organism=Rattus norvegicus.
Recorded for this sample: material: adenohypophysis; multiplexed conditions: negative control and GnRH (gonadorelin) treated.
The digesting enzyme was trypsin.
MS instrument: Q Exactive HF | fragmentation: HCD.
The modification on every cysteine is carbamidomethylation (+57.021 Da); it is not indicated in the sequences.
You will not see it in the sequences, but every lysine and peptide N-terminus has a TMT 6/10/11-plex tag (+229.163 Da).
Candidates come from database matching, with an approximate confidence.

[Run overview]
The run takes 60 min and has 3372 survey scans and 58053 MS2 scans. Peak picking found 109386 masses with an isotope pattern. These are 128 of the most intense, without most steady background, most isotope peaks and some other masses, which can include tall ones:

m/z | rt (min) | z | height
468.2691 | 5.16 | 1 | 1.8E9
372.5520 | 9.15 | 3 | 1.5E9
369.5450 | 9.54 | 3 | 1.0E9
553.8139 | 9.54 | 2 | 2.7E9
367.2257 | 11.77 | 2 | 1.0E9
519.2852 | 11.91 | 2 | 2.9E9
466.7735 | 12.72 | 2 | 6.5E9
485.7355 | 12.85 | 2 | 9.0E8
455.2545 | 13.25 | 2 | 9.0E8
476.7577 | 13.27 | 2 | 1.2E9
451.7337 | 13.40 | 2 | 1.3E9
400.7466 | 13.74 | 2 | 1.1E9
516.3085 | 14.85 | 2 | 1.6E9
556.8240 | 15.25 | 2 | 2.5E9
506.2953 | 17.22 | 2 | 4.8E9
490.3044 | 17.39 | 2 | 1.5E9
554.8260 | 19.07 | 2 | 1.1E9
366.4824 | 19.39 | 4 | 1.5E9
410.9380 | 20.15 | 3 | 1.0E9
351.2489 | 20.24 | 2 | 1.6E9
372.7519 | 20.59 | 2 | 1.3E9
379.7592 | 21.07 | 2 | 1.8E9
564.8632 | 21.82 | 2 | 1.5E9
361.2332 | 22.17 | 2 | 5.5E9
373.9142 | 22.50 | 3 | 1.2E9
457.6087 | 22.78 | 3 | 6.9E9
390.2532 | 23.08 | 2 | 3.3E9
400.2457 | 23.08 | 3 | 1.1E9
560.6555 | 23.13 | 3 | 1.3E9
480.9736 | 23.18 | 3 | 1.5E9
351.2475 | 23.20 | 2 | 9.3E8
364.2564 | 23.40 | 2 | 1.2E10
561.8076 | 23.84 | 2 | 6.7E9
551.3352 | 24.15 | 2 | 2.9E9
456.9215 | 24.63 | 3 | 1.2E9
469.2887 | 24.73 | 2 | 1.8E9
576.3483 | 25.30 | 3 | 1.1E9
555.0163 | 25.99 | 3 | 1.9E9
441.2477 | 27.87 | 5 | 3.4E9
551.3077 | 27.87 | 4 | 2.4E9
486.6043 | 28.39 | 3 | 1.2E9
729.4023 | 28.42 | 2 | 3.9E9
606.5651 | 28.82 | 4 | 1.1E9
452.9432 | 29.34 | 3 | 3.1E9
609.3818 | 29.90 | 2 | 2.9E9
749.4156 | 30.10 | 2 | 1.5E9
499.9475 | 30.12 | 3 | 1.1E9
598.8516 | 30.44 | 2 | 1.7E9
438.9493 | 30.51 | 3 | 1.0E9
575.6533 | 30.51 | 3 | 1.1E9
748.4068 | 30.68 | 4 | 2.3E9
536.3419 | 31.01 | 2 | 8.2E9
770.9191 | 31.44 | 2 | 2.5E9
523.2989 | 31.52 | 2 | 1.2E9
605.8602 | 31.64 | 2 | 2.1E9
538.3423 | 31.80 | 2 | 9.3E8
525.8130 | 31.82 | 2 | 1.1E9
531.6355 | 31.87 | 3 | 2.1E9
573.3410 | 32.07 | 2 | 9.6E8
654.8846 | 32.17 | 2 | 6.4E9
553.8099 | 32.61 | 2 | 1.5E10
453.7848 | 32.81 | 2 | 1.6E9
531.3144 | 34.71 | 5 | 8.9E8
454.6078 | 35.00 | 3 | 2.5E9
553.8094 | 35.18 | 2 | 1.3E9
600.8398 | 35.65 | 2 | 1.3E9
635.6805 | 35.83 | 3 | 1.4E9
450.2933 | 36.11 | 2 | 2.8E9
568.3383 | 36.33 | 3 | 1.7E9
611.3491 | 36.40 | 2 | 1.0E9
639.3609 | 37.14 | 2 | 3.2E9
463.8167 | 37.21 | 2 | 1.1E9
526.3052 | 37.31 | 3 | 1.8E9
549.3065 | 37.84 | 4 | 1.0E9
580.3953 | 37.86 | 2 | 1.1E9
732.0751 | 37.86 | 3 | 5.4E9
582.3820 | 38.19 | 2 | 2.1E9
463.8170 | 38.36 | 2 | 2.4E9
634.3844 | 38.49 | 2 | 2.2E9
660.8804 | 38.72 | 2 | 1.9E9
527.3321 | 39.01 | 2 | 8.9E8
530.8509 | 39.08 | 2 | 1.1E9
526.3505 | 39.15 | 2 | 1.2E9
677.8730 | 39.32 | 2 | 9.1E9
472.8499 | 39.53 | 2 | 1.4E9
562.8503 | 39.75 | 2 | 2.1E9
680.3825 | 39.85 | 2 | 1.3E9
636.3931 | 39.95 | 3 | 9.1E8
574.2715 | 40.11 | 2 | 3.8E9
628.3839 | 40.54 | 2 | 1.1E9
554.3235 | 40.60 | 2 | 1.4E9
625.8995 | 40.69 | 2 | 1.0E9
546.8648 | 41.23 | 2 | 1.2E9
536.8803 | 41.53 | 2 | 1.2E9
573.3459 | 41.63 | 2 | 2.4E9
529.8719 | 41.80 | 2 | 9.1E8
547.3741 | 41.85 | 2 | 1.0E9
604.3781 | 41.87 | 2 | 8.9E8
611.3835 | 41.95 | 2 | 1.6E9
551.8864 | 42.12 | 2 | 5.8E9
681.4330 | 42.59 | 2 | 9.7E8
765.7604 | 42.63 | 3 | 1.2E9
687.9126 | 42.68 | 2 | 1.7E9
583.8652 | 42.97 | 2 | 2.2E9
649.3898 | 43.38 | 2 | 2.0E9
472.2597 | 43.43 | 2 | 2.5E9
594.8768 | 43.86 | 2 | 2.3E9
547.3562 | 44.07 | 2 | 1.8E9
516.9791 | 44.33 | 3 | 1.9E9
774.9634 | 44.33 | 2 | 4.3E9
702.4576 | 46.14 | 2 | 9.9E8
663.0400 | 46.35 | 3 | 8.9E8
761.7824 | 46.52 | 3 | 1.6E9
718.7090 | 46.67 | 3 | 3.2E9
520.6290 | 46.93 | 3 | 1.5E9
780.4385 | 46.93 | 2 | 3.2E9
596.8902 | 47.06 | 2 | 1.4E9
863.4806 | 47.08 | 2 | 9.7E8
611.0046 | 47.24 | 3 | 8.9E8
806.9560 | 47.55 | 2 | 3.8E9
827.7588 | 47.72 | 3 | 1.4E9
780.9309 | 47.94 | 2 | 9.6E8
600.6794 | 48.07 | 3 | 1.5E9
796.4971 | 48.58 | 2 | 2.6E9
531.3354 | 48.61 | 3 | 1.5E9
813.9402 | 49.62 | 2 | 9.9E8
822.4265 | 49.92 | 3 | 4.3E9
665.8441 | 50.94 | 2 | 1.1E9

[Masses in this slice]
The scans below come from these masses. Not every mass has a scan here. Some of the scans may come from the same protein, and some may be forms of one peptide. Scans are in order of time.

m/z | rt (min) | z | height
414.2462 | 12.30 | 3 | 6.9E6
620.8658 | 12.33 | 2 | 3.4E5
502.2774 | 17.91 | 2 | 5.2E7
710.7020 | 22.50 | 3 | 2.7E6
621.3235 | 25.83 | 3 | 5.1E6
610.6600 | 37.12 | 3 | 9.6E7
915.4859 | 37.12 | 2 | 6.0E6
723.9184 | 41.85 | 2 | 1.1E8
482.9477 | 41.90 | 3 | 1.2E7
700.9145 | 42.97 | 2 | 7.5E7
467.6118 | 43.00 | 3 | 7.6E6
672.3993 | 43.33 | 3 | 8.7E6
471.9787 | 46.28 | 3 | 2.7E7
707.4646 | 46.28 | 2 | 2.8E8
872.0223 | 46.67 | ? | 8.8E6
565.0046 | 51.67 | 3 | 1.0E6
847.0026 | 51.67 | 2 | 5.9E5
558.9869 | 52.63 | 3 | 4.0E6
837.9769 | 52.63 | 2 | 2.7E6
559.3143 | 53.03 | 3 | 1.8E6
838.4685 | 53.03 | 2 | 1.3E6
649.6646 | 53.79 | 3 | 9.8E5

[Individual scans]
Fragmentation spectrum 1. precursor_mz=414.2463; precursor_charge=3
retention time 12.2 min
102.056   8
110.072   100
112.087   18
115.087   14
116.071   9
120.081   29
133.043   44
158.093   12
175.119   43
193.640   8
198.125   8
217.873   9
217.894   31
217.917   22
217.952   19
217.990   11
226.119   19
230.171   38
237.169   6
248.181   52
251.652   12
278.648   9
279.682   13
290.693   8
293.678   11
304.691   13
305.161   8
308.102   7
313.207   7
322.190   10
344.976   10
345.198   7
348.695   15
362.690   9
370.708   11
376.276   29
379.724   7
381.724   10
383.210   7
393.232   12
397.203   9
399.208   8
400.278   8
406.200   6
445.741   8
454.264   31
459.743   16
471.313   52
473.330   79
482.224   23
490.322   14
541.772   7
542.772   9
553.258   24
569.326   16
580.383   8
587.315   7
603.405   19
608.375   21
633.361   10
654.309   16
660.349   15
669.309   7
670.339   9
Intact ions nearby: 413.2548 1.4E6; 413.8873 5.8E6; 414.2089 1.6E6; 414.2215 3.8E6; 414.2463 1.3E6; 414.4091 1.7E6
Assignment: AVAHCPK
Estimated probability: 98%
From: Pre-mRNA-processing factor 6 (Prpf6, A1A5S1)
Labelled peaks: 110.072 [immonium H]; 133.043 [immonium C(cam)]; 230.171 [tag ion]; 237.169 [y2^2+]; 304.691 [b4^2+]; 376.276 [y1]; 400.278 [b2]; 471.313 [b3]; 473.330 [y2]; 580.383 [a4]; 608.375 [b4]; 633.361 [y3]

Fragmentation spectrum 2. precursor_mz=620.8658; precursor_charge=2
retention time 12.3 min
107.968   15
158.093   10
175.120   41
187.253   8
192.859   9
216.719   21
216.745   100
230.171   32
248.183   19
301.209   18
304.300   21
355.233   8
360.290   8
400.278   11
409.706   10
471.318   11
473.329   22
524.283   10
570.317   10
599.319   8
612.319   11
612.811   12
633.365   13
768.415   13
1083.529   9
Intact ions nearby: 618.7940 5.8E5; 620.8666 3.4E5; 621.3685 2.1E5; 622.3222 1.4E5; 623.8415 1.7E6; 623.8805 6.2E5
Same neutral mass as scan 1, in a different charge state and at about the same time. The peaks in common include scan 1's b2, b3, y2 and y3.
Assignment: AVAHCPK
Estimated probability: 98%
From: Pre-mRNA-processing factor 6 (Prpf6, A1A5S1)
Labelled peaks: 230.171 [tag ion]; 301.209 [b1]; 400.278 [b2]; 471.318 [b3]; 473.329 [y2]; 633.365 [y3]; 768.415 [b5]

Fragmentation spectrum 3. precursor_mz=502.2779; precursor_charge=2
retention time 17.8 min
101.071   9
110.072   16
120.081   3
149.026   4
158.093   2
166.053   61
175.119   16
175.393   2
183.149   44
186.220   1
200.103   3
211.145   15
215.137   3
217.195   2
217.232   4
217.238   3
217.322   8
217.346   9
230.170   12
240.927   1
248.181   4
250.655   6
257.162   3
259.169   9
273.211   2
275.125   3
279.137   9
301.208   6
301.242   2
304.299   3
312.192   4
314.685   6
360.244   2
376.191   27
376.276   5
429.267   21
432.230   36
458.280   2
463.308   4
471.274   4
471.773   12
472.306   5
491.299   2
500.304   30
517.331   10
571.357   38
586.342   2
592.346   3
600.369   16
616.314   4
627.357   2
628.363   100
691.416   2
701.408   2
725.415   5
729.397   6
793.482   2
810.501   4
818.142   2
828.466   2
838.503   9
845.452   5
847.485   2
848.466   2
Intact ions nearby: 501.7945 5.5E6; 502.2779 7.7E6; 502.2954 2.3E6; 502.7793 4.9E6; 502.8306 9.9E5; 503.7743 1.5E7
Assignment: AQAQPIM(ox)
Estimated probability: 99%
From: ATP synthase peripheral stalk subunit b, mitochondrial (Atp5pb, P19511)
Labelled peaks: 101.071 [immonium Q]; 166.053 [y1]; 183.149 [internal PI-CO]; 200.103 [internal QA]; 211.145 [internal PI]; 215.137 [y2-CH4SO]; 230.170 [tag ion]; 273.211 [a1]; 279.137 [y2]; 301.208 [b1]; 312.192 [y3-CH4SO]; 376.191 [y3]; 429.267 [b2]; 472.306 [a3]; 500.304 [b3]; 600.369 [a4]; 628.363 [b4]; 725.415 [b5]; 810.501 [a6]; 838.503 [b6]

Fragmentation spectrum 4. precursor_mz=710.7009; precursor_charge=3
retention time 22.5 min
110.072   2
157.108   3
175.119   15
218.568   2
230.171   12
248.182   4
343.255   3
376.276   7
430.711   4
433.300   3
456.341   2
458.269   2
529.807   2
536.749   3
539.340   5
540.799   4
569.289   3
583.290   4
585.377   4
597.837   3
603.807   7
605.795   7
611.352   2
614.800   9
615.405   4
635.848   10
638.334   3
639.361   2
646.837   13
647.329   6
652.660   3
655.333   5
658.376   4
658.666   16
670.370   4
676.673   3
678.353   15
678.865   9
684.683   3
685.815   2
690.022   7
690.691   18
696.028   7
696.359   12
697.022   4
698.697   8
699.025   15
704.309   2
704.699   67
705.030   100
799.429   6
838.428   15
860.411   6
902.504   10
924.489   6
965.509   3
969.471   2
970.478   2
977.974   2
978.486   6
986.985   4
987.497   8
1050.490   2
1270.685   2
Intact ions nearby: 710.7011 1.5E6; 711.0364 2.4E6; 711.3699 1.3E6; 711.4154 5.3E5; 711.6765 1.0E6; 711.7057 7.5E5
Assignment: not identified

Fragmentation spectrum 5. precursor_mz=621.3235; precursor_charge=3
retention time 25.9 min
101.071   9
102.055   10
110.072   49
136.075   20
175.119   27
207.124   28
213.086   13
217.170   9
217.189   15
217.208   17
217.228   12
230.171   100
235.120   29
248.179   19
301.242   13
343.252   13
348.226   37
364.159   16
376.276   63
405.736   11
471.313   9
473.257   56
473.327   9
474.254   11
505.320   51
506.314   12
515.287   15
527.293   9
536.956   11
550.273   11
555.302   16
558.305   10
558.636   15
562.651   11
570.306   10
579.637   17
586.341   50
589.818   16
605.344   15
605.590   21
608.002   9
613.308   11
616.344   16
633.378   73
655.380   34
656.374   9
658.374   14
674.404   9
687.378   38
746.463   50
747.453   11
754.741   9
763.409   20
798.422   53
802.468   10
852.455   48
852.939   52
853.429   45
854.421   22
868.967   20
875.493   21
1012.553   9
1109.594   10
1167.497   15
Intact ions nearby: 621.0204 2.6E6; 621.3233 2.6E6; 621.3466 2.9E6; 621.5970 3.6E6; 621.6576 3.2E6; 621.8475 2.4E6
Assignment: LQYECEDYKR
Estimated probability: 90%
From: RING-type E3 ubiquitin transferase (Dzip3, D4A1V8)
Labelled peaks: 101.071 [immonium Q]; 102.055 [immonium E]; 136.075 [immonium Y]; 175.119 [y1]; 230.171 [tag ion]; 343.252 [b1]; 348.226 [y3^2+]; 405.736 [y4^2+]; 471.313 [b2]; 550.273 [y6^2+]; 763.409 [b4]; 1167.497 [b7]
Probable co-eluting peptide: QDLPDAM(ox)KPHEIQEK, charge 4, m/z 621.35; its peaks: 376.276 [y1]; 473.257 [b2]; 505.320 [y2]; 586.341 [b3]; 633.378 [y3]; 746.463 [y4]; 798.422 [b5]; 1012.553 [y6]

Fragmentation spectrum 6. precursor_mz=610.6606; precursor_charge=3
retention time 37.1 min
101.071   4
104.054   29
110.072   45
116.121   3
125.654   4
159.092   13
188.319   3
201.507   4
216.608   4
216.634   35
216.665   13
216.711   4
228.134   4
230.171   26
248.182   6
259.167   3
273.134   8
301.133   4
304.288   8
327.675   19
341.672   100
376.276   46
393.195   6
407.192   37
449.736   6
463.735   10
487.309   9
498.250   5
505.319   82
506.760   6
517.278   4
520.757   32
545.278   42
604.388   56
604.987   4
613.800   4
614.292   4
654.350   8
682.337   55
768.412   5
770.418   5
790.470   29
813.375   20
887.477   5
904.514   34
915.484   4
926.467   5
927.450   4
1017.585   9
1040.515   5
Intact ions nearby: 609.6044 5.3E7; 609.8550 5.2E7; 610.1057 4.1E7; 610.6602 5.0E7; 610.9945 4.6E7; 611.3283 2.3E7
Assignment: EGEHMINWVEK
Estimated probability: 99%
From: ATP synthase peripheral stalk subunit b, mitochondrial (Atp5pb, P19511)
Labelled peaks: 104.054 [immonium M]; 110.072 [immonium H]; 159.092 [immonium W]; 228.134 [internal IN]; 230.171 [tag ion]; 273.134 [internal NW-CO]; 301.133 [internal NW]; 341.672 [b4^2+]; 376.276 [y1]; 407.192 [b5^2+]; 463.735 [b6^2+]; 487.309 [y2-H2O]; 505.319 [y2]; 517.278 [a3]; 520.757 [b7^2+]; 545.278 [b3]; 604.388 [y3]; 604.987 [precursor-NH3^3+]; 613.800 [b8^2+]; 682.337 [b4]; 790.470 [y4]; 813.375 [b5]; 887.477 [y5-NH3]; 904.514 [y5]; 915.484 [precursor^2+]; 926.467 [b6]; 1017.585 [y6]; 1040.515 [b7]

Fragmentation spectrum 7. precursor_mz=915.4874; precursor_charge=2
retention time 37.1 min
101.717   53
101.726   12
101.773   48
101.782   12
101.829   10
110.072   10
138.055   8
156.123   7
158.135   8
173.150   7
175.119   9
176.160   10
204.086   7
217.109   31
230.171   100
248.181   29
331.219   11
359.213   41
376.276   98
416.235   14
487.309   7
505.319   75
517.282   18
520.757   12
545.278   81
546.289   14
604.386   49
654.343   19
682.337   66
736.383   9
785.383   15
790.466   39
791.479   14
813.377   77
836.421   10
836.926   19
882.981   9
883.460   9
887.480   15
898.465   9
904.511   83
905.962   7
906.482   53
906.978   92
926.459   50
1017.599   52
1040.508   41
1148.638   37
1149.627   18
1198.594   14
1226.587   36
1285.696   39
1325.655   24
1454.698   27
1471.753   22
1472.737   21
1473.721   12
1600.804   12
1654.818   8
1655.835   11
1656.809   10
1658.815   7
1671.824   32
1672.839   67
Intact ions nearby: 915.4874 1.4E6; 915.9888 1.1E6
Same neutral mass as scan 6, at another charge and at about the same time. Shared peaks include that scan's b7, b7^2+, y1, y2, y3, y4, y5 and y6.
Assignment: EGEHMINWVEK
Estimated probability: 99%
From: ATP synthase peripheral stalk subunit b, mitochondrial (Atp5pb, P19511)
Labelled peaks: 110.072 [immonium H]; 230.171 [tag ion]; 331.219 [a1]; 359.213 [b1]; 376.276 [y1]; 416.235 [b2]; 487.309 [y2-H2O]; 505.319 [y2]; 517.282 [a3]; 520.757 [b7^2+]; 545.278 [b3]; 604.386 [y3]; 654.343 [a4]; 682.337 [b4]; 736.383 [y10^2+]; 785.383 [a5]; 790.466 [y4]; 813.377 [b5]; 887.480 [y5-NH3]; 898.465 [a6]; 904.511 [y5]; 906.482 [precursor-H2O^2+]; 906.978 [precursor-NH3^2+]; 926.459 [b6]; 1017.599 [y6]; 1040.508 [b7]; 1148.638 [y7]; 1198.594 [a8]; 1226.587 [b8]; 1285.696 [y8]; 1325.655 [b9]; 1454.698 [b10]; 1471.753 [y10]

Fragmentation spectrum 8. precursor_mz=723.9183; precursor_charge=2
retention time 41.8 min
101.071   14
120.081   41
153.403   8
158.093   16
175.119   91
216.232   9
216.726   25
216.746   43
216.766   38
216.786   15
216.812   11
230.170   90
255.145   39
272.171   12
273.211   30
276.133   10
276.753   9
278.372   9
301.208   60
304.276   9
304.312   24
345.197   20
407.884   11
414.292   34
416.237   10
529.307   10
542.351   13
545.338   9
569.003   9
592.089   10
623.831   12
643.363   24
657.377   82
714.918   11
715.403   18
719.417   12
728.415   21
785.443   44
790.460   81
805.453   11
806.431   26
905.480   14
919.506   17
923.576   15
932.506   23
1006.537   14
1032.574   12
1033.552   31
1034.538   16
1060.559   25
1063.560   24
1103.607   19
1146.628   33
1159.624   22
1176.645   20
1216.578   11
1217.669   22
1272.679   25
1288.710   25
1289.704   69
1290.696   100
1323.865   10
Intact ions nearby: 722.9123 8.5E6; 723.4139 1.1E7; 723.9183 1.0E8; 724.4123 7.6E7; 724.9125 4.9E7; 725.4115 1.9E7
Assignment: AIQDAGFQVLR
Estimated probability: 99%
From: Similar to indolethylamine N-methyltransferase, isoform CRA_a (Inmt, A6K0X3)
Labelled peaks: 101.071 [immonium Q]; 120.081 [immonium F]; 158.093 [y1-NH3]; 175.119 [y1]; 230.170 [tag ion]; 273.211 [a1]; 276.133 [internal FQ]; 301.208 [b1]; 414.292 [b2]; 542.351 [b3]; 657.377 [b4]; 714.918 [precursor-H2O^2+]; 715.403 [precursor-NH3^2+]; 719.417 [y6]; 728.415 [b5]; 785.443 [b6]; 790.460 [y7]; 905.480 [y8]; 932.506 [b7]; 1032.574 [a8]; 1033.552 [y9]; 1060.559 [b8]; 1146.628 [y10]; 1159.624 [b9]

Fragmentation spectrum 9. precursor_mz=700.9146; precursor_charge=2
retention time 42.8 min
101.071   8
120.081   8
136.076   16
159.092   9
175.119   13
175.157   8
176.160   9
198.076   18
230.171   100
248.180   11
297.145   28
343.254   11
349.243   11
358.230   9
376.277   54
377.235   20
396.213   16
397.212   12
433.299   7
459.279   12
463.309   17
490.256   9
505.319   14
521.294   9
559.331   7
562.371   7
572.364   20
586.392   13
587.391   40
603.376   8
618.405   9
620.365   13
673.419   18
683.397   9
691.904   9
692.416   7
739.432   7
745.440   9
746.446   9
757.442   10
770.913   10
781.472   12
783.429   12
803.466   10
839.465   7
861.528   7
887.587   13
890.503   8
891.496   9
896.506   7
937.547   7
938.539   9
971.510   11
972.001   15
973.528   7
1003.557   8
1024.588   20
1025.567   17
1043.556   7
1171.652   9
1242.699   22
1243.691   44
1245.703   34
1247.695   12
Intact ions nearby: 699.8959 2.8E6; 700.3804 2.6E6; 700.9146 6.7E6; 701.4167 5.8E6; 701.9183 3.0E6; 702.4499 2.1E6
Assignment: FSGVYLEK
Estimated probability: 99%
From: Similar to indolethylamine N-methyltransferase, isoform CRA_a (Inmt, A6K0X3)
Labelled peaks: 120.081 [immonium F]; 136.076 [immonium Y]; 230.171 [tag ion]; 349.243 [a1]; 376.277 [y1]; 377.235 [b1]; 505.319 [y2]; 521.294 [b3]; 618.405 [y3]; 620.365 [b4]; 691.904 [precursor-H2O^2+]; 781.472 [y4]; 783.429 [b5]; 896.506 [b6]; 937.547 [y6]; 1024.588 [y7]; 1025.567 [b7]

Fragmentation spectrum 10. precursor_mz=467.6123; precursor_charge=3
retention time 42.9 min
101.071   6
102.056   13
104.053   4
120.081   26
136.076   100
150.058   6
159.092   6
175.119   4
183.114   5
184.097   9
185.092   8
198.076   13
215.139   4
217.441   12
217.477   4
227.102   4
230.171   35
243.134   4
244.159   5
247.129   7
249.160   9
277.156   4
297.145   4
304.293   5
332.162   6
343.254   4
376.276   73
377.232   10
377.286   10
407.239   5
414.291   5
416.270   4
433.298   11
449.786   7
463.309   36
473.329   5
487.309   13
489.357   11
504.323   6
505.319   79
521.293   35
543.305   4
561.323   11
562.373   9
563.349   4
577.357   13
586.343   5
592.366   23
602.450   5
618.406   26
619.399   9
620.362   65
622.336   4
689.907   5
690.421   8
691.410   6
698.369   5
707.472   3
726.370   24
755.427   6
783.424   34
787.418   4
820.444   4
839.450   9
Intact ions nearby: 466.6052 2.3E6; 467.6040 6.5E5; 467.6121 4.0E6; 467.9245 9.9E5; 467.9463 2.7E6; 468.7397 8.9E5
The same neutral mass as scan 9, at another charge and at about the same time. Recurring here: scan 9's b3, b4, b5, y1, y2 and y3.
Assignment: FSGVYLEK
Estimated probability: 99%
From: Similar to indolethylamine N-methyltransferase, isoform CRA_a (Inmt, A6K0X3)
Labelled peaks: 102.056 [immonium E]; 120.081 [immonium F]; 136.076 [immonium Y]; 215.139 [internal LE-CO]; 230.171 [tag ion]; 243.134 [internal LE]; 244.159 [y2-H2O^2+]; 249.160 [internal YL-CO]; 277.156 [internal YL]; 376.276 [y1]; 487.309 [y2-H2O]; 505.319 [y2]; 521.293 [b3]; 592.366 [a4]; 618.406 [y3]; 620.362 [b4]; 755.427 [a5]; 783.424 [b5]

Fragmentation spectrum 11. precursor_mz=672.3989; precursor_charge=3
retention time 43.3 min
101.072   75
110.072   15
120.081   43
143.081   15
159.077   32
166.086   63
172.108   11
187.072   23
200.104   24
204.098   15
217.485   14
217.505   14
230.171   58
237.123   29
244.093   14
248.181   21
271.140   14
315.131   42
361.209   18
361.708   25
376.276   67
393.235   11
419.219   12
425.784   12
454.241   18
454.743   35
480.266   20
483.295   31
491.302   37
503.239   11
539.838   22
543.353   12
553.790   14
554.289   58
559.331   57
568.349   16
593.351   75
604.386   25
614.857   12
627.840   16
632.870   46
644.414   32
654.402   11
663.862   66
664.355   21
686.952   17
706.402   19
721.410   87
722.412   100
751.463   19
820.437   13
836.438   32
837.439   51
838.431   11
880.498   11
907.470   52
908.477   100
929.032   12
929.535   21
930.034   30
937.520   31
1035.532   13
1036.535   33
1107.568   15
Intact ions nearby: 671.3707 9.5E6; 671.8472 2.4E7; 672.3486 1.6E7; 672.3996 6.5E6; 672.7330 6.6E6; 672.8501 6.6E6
Assignment: KYGASIGEFIDK
Estimated probability: 99%
From: ATP synthase peripheral stalk subunit b, mitochondrial (Atp5pb, P19511)
Labelled peaks: 120.081 [immonium F]; 230.171 [tag ion]; 376.276 [y1]; 483.295 [b5^2+]; 491.302 [y2]; 539.838 [b6^2+]; 568.349 [b7^2+]; 604.386 [y3]; 632.870 [b8^2+]; 706.402 [b9^2+]; 751.463 [y4]; 880.498 [y5]; 937.520 [y6]

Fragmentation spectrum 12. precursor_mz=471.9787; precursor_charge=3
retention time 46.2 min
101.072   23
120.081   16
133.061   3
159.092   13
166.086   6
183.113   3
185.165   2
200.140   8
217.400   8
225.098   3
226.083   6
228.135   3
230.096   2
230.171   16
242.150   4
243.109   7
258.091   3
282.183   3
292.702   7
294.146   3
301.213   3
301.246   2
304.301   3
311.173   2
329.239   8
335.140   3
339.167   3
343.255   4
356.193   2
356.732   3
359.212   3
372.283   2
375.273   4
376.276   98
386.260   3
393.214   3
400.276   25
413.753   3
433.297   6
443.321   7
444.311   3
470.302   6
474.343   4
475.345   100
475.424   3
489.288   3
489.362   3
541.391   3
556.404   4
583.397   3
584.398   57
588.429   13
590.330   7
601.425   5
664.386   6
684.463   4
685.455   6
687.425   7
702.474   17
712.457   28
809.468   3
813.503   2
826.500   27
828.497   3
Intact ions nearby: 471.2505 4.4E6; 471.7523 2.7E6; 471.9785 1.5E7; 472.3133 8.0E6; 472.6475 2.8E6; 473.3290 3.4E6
Assignment: VAALQNLVK
Estimated probability: 99%
From: Importin subunit beta-1 (Kpnb1, P52296)
Labelled peaks: 101.072 [immonium Q]; 200.140 [internal NL-CO]; 228.135 [internal NL]; 230.171 [tag ion]; 242.150 [internal LQ]; 243.109 [internal QN]; 301.246 [a1]; 329.239 [b1]; 356.193 [internal LQN]; 372.283 [a2]; 376.276 [y1]; 400.276 [b2]; 443.321 [a3]; 475.345 [y2]; 556.404 [a4]; 584.398 [b4]; 588.429 [y3]; 684.463 [y4-H2O]; 702.474 [y4]; 712.457 [b5]; 809.468 [b6-NH3]; 813.503 [y5-NH3]; 826.500 [b6]

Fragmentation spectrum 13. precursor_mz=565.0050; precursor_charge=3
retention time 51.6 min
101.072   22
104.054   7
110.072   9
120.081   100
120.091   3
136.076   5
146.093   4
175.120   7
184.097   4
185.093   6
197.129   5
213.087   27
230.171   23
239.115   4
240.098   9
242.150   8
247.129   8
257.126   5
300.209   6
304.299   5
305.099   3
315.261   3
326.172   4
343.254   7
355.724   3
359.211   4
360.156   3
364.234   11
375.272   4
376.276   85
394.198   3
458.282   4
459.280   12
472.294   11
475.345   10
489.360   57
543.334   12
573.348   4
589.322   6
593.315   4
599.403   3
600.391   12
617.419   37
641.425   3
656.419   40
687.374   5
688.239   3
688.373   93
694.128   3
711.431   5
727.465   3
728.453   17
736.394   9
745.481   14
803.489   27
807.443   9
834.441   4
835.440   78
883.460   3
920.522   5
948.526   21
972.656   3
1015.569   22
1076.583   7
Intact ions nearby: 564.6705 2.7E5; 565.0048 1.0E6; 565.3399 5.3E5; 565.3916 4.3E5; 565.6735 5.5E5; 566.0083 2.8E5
Assignment: ELTDFLQQLK
Estimated probability: 99%
From: RING-type E3 ubiquitin transferase (Dzip3, D4A1V8)
Labelled peaks: 101.072 [immonium Q]; 120.081 [immonium F]; 230.171 [tag ion]; 242.150 [internal LQ]; 257.126 [internal QQ]; 359.211 [b1]; 376.276 [y1]; 472.294 [b2]; 489.360 [y2]; 573.348 [b3]; 600.391 [y3-NH3]; 617.419 [y3]; 688.373 [b4]; 727.465 [y4-H2O]; 728.453 [y4-NH3]; 745.481 [y4]; 807.443 [a5]; 835.440 [b5]; 948.526 [b6]; 1076.583 [b7]

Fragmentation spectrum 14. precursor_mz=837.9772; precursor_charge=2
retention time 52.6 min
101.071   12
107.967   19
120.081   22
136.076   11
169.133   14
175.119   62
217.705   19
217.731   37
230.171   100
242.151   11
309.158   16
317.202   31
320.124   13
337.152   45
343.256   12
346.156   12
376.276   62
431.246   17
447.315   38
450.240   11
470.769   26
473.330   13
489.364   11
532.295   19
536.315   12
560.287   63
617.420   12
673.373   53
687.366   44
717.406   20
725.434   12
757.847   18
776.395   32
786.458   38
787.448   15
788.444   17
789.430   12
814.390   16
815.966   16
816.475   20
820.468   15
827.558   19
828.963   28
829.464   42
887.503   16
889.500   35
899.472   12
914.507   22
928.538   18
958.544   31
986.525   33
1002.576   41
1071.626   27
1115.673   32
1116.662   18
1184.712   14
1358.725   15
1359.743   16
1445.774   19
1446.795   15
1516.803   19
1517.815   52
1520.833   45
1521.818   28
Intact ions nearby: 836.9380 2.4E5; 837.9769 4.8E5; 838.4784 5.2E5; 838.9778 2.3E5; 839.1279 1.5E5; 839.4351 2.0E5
Assignment: SNEILTAIIQGMR
Estimated probability: 99%
From: Importin subunit beta-1 (Kpnb1, P52296)
Labelled peaks: 101.071 [immonium Q]; 175.119 [y1]; 230.171 [tag ion]; 317.202 [b1]; 346.156 [y3-NH3]; 431.246 [b2]; 532.295 [a3]; 560.287 [b3]; 673.373 [b4]; 717.406 [y6]; 786.458 [b5]; 788.444 [y7]; 828.963 [precursor-H2O^2+]; 829.464 [precursor-NH3^2+]; 887.503 [b6]; 889.500 [y8]; 958.544 [b7]; 1002.576 [y9]; 1071.626 [b8]; 1115.673 [y10]; 1184.712 [b9]

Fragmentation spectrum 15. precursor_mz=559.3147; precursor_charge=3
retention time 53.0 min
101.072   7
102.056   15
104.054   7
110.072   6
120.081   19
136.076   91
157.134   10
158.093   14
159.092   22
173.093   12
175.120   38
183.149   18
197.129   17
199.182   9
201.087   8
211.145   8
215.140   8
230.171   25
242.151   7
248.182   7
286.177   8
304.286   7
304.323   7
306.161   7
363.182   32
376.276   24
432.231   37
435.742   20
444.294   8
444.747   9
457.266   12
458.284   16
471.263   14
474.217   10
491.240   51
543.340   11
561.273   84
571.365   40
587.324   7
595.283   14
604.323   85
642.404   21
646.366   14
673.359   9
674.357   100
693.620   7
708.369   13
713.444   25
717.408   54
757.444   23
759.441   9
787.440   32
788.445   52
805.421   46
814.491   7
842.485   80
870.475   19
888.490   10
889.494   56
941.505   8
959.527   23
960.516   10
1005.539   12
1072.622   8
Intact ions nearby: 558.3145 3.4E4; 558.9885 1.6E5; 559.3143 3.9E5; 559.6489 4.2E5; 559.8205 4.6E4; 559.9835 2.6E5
Against scan 14, the neutral mass is about 0.98 Da heavier. Recurring here: scan 14's y1, y6, y7 and y8. Moved by the same mass: scan 14's b2 to 432.231, b3 to 561.273, b4 to 674.357, b5 to 787.440, b6 to 888.490.
Assignment: SN(deam)EILTAIIQGMR
Estimated probability: 98%
From: Importin subunit beta-1 (Kpnb1, P52296)
Labelled peaks: 101.072 [immonium Q]; 102.056 [immonium E]; 104.054 [immonium M]; 158.093 [y1-NH3]; 173.093 [internal TA]; 175.120 [y1]; 197.129 [internal LT-H2O]; 215.140 [internal LT]; 230.171 [tag ion]; 242.151 [internal IQ]; 286.177 [internal LTA]; 306.161 [y2]; 363.182 [y3]; 432.231 [b2]; 457.266 [internal EILT]; 474.217 [y4-NH3]; 491.240 [y4]; 561.273 [b3]; 604.323 [y5]; 646.366 [a4]; 674.357 [b4]; 717.408 [y6]; 759.441 [a5]; 787.440 [b5]; 788.445 [y7]; 870.475 [b6-H2O]; 888.490 [b6]; 889.494 [y8]; 959.527 [b7]

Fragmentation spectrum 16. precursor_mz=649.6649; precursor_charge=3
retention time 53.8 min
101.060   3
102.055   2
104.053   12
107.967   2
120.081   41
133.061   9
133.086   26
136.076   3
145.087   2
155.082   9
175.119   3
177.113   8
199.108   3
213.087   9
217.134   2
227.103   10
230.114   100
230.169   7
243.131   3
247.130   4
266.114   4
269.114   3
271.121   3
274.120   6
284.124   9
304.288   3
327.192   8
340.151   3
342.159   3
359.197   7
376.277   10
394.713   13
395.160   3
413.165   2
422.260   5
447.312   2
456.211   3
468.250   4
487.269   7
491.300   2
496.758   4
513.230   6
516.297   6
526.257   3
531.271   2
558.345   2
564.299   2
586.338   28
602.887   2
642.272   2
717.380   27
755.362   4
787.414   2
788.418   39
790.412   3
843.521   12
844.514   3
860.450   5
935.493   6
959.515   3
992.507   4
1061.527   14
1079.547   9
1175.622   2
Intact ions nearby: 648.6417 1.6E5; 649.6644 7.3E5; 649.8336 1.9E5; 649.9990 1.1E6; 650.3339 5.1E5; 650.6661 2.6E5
Assignment: DAAVMAFGSILEGPEPN
Estimated probability: 99%
From: Importin subunit beta-1 (Kpnb1, P52296)
Labelled peaks: 102.055 [immonium E]; 104.053 [immonium M]; 120.081 [immonium F]; 133.061 [y1]; 155.082 [internal GP]; 199.108 [internal PE-CO]; 213.087 [y2-NH3]; 227.103 [internal PE]; 230.114 [y2]; 230.169 [tag ion]; 266.114 [internal EGP-H2O]; 284.124 [internal EGP]; 413.165 [internal EGPE]; 456.211 [y4]; 487.269 [b3]; 513.230 [y5]; 558.345 [a4]; 586.338 [b4]; 642.272 [y6]; 717.380 [b5]; 755.362 [y7]; 788.418 [b6]; 935.493 [b7]; 992.507 [b8]; 1061.527 [b9-H2O]; 1079.547 [b9]

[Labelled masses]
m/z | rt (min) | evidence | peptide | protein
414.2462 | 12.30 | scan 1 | AVAHCPK | Prpf6
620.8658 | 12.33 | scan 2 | AVAHCPK | Prpf6
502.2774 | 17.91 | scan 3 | AQAQPIM(ox) | Atp5pb
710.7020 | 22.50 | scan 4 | unknown | -
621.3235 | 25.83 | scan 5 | LQYECEDYKR | Dzip3
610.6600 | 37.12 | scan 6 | EGEHMINWVEK | Atp5pb
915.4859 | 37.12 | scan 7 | EGEHMINWVEK | Atp5pb
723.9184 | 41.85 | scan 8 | AIQDAGFQVLR | Inmt
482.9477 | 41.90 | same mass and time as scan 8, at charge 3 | AIQDAGFQVLR | Inmt
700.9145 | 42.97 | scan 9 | FSGVYLEK | Inmt
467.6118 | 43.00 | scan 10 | FSGVYLEK | Inmt
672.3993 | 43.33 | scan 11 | KYGASIGEFIDK | Atp5pb
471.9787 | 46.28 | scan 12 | VAALQNLVK | Kpnb1
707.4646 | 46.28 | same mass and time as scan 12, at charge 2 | VAALQNLVK | Kpnb1
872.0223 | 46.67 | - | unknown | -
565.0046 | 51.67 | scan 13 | ELTDFLQQLK | Dzip3
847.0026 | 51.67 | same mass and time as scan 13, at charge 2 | ELTDFLQQLK | Dzip3
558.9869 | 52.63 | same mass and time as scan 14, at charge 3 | SNEILTAIIQGMR | Kpnb1
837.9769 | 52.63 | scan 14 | SNEILTAIIQGMR | Kpnb1
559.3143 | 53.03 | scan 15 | SN(deam)EILTAIIQGMR | Kpnb1
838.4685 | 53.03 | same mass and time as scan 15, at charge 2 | SN(deam)EILTAIIQGMR | Kpnb1
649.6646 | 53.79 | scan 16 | DAAVMAFGSILEGPEPN | Kpnb1

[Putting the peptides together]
- Scans 3, 6, 7 and 11: 3 peptides of ATP synthase peripheral stalk subunit b, mitochondrial (Atp5pb, P19511). These scans cover residues 115-126, 211-221 and 250-256 of its 256 residues.
- Scans 5 and 13: 2 peptides of RING-type E3 ubiquitin transferase (Dzip3, D4A1V8). These scans cover residues 762-771 and 1054-1063 of its 1204 residues.
- Scans 8, 9 and 10: 2 peptides of Similar to indolethylamine N-methyltransferase, isoform CRA_a (Inmt, A6K0X3). These scans cover residues 212-219 and 225-235 of its 264 residues.
- Scans 12, 14, 15 and 16: 3 peptides of Importin subunit beta-1 (Kpnb1, P52296). These scans cover residues 169-181, 234-242 and 383-399 of its 875 residues.